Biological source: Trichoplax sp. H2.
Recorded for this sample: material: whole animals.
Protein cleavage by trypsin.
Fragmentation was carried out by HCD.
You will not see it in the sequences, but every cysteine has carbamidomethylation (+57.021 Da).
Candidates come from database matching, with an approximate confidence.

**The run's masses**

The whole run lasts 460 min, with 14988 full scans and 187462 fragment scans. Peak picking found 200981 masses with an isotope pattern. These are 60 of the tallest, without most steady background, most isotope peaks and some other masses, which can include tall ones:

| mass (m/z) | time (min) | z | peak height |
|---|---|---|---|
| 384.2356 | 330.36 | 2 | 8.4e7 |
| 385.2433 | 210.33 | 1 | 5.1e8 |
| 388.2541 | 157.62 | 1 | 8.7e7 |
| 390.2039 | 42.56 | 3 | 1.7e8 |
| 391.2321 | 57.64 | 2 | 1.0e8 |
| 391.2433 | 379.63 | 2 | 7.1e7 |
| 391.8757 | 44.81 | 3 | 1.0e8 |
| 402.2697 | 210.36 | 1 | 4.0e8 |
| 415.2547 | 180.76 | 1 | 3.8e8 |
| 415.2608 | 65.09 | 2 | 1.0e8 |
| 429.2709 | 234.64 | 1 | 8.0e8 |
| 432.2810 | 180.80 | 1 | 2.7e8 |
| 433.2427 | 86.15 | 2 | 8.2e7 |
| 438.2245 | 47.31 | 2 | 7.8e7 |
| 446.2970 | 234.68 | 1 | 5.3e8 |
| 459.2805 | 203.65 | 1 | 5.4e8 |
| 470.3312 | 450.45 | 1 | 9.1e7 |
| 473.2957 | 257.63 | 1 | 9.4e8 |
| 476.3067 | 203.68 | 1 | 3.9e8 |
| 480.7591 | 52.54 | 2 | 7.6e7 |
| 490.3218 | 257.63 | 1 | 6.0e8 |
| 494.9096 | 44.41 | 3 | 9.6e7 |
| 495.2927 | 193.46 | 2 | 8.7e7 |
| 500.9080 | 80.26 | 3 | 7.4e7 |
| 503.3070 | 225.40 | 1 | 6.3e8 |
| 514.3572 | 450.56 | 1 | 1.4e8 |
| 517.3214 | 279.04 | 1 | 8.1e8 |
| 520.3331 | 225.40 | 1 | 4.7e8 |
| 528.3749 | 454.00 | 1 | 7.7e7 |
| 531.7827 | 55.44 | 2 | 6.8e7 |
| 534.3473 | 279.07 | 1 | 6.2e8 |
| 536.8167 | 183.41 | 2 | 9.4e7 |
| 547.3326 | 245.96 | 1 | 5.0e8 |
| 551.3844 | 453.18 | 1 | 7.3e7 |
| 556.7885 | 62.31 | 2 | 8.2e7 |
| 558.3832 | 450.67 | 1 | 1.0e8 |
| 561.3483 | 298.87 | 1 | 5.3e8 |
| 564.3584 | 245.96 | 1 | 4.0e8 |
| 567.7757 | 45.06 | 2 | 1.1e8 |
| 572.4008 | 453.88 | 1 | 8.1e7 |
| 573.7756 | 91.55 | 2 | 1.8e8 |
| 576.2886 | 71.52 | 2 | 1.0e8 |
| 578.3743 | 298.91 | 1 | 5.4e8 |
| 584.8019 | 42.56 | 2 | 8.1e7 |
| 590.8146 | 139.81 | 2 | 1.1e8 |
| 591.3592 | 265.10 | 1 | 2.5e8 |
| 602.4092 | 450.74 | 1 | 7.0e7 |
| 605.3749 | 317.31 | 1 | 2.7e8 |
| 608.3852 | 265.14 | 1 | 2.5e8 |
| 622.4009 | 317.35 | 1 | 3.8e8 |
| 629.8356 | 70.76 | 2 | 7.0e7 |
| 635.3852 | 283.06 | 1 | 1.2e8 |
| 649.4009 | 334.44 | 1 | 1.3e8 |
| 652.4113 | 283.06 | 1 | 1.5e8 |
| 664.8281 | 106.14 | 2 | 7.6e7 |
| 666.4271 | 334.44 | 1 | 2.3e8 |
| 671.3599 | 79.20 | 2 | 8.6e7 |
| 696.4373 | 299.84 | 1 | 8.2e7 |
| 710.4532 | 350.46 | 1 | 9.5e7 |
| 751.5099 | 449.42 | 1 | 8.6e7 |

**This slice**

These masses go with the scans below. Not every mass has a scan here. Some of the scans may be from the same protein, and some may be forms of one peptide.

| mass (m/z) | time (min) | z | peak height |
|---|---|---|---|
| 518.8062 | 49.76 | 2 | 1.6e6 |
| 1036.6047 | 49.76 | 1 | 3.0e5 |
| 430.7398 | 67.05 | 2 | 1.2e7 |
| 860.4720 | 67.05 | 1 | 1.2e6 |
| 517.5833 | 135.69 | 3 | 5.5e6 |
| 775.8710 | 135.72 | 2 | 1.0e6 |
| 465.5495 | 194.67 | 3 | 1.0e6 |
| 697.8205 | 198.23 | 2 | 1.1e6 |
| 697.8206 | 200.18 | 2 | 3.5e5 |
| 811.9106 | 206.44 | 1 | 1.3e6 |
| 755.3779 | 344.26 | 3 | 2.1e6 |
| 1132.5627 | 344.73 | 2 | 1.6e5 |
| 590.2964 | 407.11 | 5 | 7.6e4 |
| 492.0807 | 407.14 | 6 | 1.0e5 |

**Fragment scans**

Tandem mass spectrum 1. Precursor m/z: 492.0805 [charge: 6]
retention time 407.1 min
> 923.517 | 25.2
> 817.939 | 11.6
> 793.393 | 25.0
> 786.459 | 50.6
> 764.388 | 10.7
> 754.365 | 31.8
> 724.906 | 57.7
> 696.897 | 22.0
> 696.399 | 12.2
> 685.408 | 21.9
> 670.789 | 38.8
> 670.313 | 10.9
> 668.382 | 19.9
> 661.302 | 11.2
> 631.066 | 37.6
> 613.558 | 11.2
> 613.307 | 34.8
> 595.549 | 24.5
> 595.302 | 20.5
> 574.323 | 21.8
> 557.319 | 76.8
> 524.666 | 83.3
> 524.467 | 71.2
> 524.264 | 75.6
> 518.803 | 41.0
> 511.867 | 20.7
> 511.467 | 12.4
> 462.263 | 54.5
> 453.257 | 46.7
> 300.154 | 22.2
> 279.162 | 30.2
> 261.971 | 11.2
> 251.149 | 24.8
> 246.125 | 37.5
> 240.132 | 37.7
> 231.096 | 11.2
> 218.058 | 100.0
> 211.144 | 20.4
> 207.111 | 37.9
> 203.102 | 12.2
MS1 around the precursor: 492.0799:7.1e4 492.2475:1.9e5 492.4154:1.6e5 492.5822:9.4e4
Peak labels:
- 211.14: internal-LP
- 218.06: b2
- 240.13: internal-PAA
- 251.15: internal-LH
- 279.16: y4++
- 453.26: y7-H2O++
- 462.26: y7++
- 518.80: y8++
- 557.32: y4
- 574.32: y9-NH3++
- 668.38: y5-NH3
- 685.41: y5
- 696.40: y12++
- 724.91: y13++
- 764.39: y19+++
- 786.46: y6
- 793.39: y20+++
- 817.94: y14++
- 923.52: y7
Candidate: GCLPAASEKHDM(+15.99)WGGGLQLHTKPWVR
Conf.: 90%
Could also be: none

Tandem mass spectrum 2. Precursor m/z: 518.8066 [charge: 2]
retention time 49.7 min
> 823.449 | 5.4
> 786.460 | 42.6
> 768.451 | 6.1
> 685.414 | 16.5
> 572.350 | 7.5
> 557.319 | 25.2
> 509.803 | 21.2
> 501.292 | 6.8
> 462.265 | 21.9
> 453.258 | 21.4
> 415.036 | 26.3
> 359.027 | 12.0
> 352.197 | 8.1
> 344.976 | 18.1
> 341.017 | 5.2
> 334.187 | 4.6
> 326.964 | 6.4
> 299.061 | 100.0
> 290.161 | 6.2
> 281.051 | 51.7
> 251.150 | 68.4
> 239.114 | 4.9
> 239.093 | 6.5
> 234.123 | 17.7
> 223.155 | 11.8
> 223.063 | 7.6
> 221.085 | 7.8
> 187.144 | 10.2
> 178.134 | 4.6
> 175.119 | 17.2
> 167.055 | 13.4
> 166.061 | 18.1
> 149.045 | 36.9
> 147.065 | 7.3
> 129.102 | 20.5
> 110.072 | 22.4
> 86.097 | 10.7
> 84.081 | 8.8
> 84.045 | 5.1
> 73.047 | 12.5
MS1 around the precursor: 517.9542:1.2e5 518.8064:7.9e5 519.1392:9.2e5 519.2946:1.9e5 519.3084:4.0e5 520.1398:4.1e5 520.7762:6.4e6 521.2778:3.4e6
Against scan 1, this peptide measures about 1910.84 Da lighter. Recurring here: scan 1's y4, y5, y6 and y7++.
Peak labels:
- 84.08: immonium K-NH3
- 86.10: immonium L/I
- 110.07: immonium H
- 175.12: y1
- 223.16: a2
- 239.11: internal-HT
- 251.15: b2
- 334.19: b3-H2O
- 352.20: b3
- 453.26: y7-H2O++
- 462.27: y7++
- 509.80: parent-H2O++
- 557.32: y4
- 685.41: y5
- 768.45: y6-H2O
- 786.46: y6
Candidate: LHTKPWVR
Conf.: 99%
Could also be: none

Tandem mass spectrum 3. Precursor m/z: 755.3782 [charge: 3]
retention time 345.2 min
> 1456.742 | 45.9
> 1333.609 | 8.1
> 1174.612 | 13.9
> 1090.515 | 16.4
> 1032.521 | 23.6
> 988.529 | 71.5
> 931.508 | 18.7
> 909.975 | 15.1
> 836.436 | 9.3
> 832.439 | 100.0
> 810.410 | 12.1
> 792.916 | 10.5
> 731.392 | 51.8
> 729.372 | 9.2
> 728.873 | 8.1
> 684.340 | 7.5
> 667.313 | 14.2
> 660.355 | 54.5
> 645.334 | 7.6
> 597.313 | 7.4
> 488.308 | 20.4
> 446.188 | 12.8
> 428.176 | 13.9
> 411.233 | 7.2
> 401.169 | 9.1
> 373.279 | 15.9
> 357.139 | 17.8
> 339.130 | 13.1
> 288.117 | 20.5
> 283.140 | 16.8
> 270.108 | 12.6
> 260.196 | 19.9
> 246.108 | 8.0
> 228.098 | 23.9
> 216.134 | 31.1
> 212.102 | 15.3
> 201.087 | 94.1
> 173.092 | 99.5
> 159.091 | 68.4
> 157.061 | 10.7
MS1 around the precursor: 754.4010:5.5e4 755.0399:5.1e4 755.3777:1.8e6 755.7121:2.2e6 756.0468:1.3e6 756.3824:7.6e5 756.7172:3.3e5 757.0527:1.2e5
Peak labels:
- 159.09: immonium W
- 173.09: a2
- 201.09: b2
- 212.10: internal-PN
- 216.13: internal-SK
- 228.10: internal-SSA-H2O
- 246.11: internal-SSA
- 260.20: y2
- 270.11: b3-H2O
- 283.14: internal-PNA
- 288.12: b3
- 357.14: b4-H2O
- 373.28: y3
- 401.17: internal-GDDL
- 411.23: internal-KPNA
- 428.18: b5-H2O
- 446.19: b5
- 488.31: y4
- 660.36: y6
- 667.31: b13++
- 728.87: y14++
- 729.37: y14++ 13C
- 731.39: y7
- 792.92: y15++
- 832.44: y8
- 836.44: y16++
- 909.98: y17++
- 931.51: y9
- 988.53: y10
- 1032.52: y20++
- 1090.52: b11
- 1174.61: y11
- 1333.61: b13
- 1456.74: y14
Candidate: AESSAFSKPNAWGVTAGDDLLK
Conf.: 99%
Could also be: none

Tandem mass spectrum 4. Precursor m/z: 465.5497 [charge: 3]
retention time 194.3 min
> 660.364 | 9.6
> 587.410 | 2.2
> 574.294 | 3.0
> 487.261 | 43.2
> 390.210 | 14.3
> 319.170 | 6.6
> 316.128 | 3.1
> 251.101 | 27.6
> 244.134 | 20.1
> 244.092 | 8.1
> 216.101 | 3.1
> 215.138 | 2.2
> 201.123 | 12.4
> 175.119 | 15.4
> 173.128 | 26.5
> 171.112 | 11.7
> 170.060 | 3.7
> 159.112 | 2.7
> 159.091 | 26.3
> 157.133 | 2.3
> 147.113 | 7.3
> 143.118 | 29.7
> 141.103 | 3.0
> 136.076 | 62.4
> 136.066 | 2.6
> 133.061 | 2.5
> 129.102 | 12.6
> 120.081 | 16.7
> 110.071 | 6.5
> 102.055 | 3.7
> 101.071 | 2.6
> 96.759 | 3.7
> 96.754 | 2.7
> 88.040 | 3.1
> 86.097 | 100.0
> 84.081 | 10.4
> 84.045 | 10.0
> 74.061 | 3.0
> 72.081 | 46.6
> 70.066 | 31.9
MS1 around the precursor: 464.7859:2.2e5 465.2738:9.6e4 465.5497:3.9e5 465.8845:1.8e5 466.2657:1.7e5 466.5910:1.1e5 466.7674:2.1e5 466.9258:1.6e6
Peak labels:
- 70.07: immonium P
- 84.05: immonium E-H2O
- 86.10: immonium L/I
- 88.04: a1
- 102.06: immonium E
- 136.08: immonium Y
- 159.09: immonium W
- 173.13: internal-LS-CO
- 175.12: y1
- 201.12: internal-LS
- 244.09: internal-EN
- 244.13: y5++
- 251.10: a2
- 316.13: internal-WE
- 319.17: y3
- 390.21: y4
- 487.26: y5
- 574.29: y6
Candidate: DYWENLSPASGR
Conf.: 90%
Could also be: none

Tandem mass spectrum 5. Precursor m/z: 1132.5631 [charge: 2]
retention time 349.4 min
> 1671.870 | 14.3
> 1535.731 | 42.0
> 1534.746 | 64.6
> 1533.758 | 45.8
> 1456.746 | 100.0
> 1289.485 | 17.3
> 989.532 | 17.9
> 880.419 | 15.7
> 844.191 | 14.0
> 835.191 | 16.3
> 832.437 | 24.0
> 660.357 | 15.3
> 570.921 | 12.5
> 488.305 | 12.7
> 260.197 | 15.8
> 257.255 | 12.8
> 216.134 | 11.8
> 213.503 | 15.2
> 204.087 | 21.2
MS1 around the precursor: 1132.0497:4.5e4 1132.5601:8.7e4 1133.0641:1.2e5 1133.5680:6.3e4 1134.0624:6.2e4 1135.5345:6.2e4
The same neutral mass as scan 3, in a different charge state, but 4 min later. Shared peaks include scan 3's y2, y4, y6, y8 and y14.
Peak labels:
- 216.13: internal-SK
- 260.20: y2
- 488.31: y4
- 660.36: y6
- 832.44: y8
- 1456.75: y14
- 1671.87: y16
Candidate: AESSAFSKPNAWGVTAGDDLLK
Conf.: 90%
Could also be: none

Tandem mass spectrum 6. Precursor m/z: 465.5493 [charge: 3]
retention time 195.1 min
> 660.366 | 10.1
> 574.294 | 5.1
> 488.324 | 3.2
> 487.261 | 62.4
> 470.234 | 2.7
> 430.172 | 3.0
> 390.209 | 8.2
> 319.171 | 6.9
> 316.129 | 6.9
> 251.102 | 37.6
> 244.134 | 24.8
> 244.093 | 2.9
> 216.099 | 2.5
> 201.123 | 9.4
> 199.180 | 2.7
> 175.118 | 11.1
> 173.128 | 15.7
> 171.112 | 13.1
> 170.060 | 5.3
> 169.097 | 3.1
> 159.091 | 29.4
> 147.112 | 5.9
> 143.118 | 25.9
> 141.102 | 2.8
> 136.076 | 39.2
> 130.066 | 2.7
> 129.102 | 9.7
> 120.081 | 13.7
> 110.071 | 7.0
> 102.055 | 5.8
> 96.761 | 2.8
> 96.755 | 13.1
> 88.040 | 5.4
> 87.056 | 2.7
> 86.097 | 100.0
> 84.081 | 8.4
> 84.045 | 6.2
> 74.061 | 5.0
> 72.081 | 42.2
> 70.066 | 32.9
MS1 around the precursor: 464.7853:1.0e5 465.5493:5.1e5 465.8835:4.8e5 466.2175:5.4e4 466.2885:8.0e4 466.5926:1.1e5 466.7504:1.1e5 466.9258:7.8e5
The same precursor as scan 4. Shared peaks include that scan's y1, y3, y4, y5, y5++ and y6.
Peak labels:
- 70.07: immonium P
- 84.05: immonium E-H2O
- 86.10: immonium L/I
- 87.06: immonium N
- 88.04: a1
- 102.06: immonium E
- 136.08: immonium Y
- 141.10: internal-PA-CO
- 159.09: immonium W
- 169.10: internal-PA
- 173.13: internal-LS-CO
- 175.12: y1
- 201.12: internal-LS
- 216.10: internal-ASG
- 244.09: internal-EN
- 244.13: y5++
- 251.10: a2
- 316.13: internal-WE
- 319.17: y3
- 390.21: y4
- 430.17: internal-WEN
- 470.23: y5-NH3
- 487.26: y5
- 574.29: y6
Candidate: DYWENLSPASGR
Conf.: 90%
Could also be: none

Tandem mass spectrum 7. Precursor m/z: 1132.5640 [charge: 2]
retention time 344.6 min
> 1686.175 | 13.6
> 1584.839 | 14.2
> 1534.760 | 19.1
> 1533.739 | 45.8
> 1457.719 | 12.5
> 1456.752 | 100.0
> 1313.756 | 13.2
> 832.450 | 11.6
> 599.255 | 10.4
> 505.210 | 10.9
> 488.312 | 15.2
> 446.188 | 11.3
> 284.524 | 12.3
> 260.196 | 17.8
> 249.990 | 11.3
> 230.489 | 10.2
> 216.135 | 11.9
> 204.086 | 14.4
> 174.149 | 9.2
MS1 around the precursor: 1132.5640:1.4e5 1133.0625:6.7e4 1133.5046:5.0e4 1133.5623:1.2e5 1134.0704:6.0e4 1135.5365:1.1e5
The same neutral mass as scan 3, in a different charge state. The peaks in common include scan 3's b5, y2, y4, y8 and y14.
Peak labels:
- 216.14: internal-SK
- 260.20: y2
- 446.19: b5
- 488.31: y4
- 832.45: y8
- 1456.75: y14
- 1533.74: b15
- 1584.84: y15
Candidate: AESSAFSKPNAWGVTAGDDLLK
Conf.: 90%
Could also be: none

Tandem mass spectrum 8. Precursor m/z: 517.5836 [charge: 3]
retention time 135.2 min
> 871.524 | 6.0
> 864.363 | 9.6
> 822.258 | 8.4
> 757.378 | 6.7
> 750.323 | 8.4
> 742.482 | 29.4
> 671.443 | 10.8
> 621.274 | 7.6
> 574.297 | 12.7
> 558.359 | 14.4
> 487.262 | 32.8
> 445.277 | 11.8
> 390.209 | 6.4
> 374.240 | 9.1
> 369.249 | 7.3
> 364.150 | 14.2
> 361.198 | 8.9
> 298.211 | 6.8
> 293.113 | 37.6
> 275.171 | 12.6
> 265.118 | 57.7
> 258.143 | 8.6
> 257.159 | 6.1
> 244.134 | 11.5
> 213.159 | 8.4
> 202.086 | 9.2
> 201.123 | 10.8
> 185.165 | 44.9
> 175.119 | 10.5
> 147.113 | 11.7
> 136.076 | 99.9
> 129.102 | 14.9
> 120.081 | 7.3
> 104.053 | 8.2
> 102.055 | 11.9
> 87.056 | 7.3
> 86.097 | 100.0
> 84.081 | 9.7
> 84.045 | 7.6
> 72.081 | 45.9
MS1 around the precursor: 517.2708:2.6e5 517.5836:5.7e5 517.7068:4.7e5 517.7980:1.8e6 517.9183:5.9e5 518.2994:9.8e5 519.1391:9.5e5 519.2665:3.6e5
Compared with scan 4, this peptide measures about 156.10 Da heavier. Recurring here: that scan's y1, y4, y5, y5++ and y6.
Peak labels:
- 84.05: immonium E-H2O
- 86.10: immonium L/I
- 87.06: immonium N
- 102.06: immonium E
- 136.08: immonium Y
- 175.12: y1
- 244.13: y5++
- 390.21: y4
- 487.26: y5
- 574.30: y6
- 621.27: b4
- 750.32: b5
- 864.36: b6
Candidate: RDYWENLSPASGR
Conf.: 99%
Could also be: none
Likely also present: YEALLAVQK, 2+, precursor 517.80. Ions: y1 147.11, y2 275.17, b2 293.11, b3 364.15, y3 374.24, y4 445.28, y5 558.36, y6 671.44, y7 742.48, y8 871.52

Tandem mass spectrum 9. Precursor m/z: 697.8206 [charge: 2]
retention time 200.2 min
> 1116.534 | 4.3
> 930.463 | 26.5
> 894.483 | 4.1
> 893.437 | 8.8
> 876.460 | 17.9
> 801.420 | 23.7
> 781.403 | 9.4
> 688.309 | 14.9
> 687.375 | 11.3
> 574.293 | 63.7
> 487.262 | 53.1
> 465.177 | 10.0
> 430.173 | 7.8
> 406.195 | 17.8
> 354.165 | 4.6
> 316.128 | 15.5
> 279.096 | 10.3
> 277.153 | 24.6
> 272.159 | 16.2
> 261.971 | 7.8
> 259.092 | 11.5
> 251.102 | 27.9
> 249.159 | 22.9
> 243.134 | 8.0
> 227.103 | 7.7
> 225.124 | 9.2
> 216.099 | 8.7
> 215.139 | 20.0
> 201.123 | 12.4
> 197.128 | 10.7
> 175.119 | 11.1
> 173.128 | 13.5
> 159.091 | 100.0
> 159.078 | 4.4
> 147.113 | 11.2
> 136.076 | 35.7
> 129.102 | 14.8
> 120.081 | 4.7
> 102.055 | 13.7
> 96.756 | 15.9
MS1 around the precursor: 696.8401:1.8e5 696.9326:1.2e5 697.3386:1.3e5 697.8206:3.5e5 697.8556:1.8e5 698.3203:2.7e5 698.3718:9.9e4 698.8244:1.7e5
The same neutral mass as scan 6, at another charge, but 5 min later. Recurring here: that scan's y1, y5 and y6.
Peak labels:
- 102.06: immonium E
- 136.08: immonium Y
- 159.08: internal-AS
- 159.09: immonium W
- 173.13: internal-LS-CO
- 175.12: y1
- 201.12: internal-LS
- 216.10: internal-ASG
- 251.10: a2
- 279.10: b2
- 316.13: internal-WE
- 430.17: internal-WEN
- 465.18: b3
- 487.26: y5
- 574.29: y6
- 687.38: y7
- 801.42: y8
- 930.46: y9
- 1116.53: y10
Candidate: DYWENLSPASGR
Conf.: 99%
Could also be: none

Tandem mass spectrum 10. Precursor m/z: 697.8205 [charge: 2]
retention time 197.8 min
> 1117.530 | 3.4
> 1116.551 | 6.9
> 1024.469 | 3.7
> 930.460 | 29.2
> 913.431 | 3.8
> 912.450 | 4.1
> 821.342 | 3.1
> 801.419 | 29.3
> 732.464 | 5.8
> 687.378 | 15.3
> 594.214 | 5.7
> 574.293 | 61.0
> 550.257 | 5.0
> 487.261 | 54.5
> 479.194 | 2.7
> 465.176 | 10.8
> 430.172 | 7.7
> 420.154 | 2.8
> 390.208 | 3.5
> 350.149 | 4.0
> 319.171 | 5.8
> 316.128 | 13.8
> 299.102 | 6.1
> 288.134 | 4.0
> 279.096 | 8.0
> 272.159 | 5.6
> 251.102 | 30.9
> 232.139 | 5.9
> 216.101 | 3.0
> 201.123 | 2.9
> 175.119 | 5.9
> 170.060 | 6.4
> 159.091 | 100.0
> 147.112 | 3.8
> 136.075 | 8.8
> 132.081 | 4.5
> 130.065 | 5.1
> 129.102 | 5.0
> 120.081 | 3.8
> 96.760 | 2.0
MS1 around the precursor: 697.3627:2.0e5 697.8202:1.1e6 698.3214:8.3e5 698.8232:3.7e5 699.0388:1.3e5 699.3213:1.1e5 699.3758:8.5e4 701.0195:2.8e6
The same precursor as scan 9, but 2 min earlier. The peaks in common include that scan's b2, b3, y1, y5, y6, y7, y8 and y9.
Peak labels:
- 136.08: immonium Y
- 159.09: immonium W
- 175.12: y1
- 201.12: internal-LS
- 232.14: y2
- 251.10: a2
- 279.10: b2
- 288.13: internal-WE-CO
- 316.13: internal-WE
- 319.17: y3
- 350.15: internal-YW
- 390.21: y4
- 430.17: internal-WEN
- 465.18: b3
- 479.19: internal-YWE
- 487.26: y5
- 550.26: y10-NH3++
- 574.29: y6
- 594.21: b4
- 687.38: y7
- 801.42: y8
- 821.34: b6
- 912.45: y9-H2O
- 913.43: y9-NH3
- 930.46: y9
Candidate: DYWENLSPASGR
Conf.: 99%
Could also be: none

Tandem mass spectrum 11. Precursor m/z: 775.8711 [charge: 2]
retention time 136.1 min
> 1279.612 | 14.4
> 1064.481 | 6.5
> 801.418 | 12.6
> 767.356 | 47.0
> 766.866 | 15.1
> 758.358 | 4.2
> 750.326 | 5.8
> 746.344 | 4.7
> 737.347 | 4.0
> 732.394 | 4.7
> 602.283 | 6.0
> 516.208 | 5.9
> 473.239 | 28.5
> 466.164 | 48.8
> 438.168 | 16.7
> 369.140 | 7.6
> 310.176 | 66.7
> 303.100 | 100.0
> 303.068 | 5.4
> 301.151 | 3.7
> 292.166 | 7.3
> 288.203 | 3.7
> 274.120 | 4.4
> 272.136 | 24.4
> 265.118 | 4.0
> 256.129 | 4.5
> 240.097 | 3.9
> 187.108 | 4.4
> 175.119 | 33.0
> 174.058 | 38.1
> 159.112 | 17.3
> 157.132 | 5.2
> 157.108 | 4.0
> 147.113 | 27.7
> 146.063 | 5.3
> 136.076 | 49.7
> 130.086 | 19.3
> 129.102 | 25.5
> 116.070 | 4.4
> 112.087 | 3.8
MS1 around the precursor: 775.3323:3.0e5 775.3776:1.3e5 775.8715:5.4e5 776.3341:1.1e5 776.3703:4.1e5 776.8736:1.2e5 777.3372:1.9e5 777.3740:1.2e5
Compared with scan 10, this peptide measures about 156.10 Da heavier. The peaks in common include that scan's y1 and y8. Moved by the same mass: scan 10's b4 to 750.33 (b5 here).
Peak labels:
- 112.09: immonium R-NH3
- 136.08: immonium Y
- 157.11: y1-H2O
- 175.12: y1
- 256.13: internal-SPA
- 272.14: b2
- 750.33: b5
- 766.87: parent-H2O++
- 767.36: parent-NH3++
- 801.42: y8
- 1064.48: b8
- 1279.61: y11
Candidate: RDYWENLSPASGR
Conf.: 90%
Could also be: none

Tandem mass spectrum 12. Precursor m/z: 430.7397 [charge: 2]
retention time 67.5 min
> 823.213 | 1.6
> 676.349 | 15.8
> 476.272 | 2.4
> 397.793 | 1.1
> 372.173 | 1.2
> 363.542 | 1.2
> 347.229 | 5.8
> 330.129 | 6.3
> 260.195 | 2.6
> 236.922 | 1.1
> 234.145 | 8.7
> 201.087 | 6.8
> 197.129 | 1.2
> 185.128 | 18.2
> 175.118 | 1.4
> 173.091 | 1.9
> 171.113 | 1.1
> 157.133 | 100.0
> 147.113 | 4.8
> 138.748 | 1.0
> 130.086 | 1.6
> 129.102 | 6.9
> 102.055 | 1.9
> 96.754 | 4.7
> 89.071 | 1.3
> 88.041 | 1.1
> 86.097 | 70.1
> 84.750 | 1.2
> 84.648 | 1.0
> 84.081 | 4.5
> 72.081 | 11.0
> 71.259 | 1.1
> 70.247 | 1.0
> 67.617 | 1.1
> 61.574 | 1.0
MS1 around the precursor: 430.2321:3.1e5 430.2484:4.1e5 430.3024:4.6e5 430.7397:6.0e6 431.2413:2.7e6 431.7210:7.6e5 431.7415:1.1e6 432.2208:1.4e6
Peak labels:
- 84.08: immonium K-NH3
- 86.10: immonium L/I
- 102.06: immonium E
- 129.10: y1-H2O
- 130.09: y1-NH3
- 147.11: y1
- 157.13: a2
- 173.09: internal-AE-CO
- 185.13: b2
- 201.09: internal-AE
- 234.15: y2
- 330.13: internal-AEE
- 347.23: y3
- 372.17: internal-EEL
- 476.27: y4
- 676.35: y6
Candidate: AIAEELSK
Conf.: 98%
Could also be: none

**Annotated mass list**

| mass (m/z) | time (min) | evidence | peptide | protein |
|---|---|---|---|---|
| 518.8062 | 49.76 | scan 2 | LHTKPWVR | Hcy-binding domain-containing protein (B3RR62) |
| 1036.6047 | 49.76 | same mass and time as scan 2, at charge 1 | LHTKPWVR | Hcy-binding domain-containing protein (B3RR62) |
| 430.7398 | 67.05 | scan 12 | AIAEELSK | Hcy-binding domain-containing protein (B3RR62) |
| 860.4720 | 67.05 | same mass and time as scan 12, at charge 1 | AIAEELSK | Hcy-binding domain-containing protein (B3RR62) |
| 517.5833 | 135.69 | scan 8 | RDYWENLSPASGR | Hcy-binding domain-containing protein (B3RR62) |
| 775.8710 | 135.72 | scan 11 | RDYWENLSPASGR | Hcy-binding domain-containing protein (B3RR62) |
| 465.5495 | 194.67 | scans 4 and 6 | DYWENLSPASGR | Hcy-binding domain-containing protein (B3RR62) |
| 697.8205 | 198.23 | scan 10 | DYWENLSPASGR | Hcy-binding domain-containing protein (B3RR62) |
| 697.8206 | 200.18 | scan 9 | DYWENLSPASGR | Hcy-binding domain-containing protein (B3RR62) |
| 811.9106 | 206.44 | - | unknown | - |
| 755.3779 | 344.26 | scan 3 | AESSAFSKPNAWGVTAGDDLLK | Hcy-binding domain-containing protein (B3RR62) |
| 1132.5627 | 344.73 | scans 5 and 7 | AESSAFSKPNAWGVTAGDDLLK | Hcy-binding domain-containing protein (B3RR62) |
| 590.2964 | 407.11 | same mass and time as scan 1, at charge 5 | GCLPAASEKHDM(+15.99)WGGGLQLHTKPWVR | Hcy-binding domain-containing protein (B3RR62) |
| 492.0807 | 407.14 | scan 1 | GCLPAASEKHDM(+15.99)WGGGLQLHTKPWVR | Hcy-binding domain-containing protein (B3RR62) |

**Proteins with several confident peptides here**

- Scans 1, 2, 3, 4, 5, 6, 7, 8, 9, 10, 11 and 12: 6 peptides of Hcy-binding domain-containing protein (TRIADDRAFT_63716, B3RR62, Trichoplax adhaerens). These scans cover residues 349-356, 359-384 and 389-423 of its 441 residues.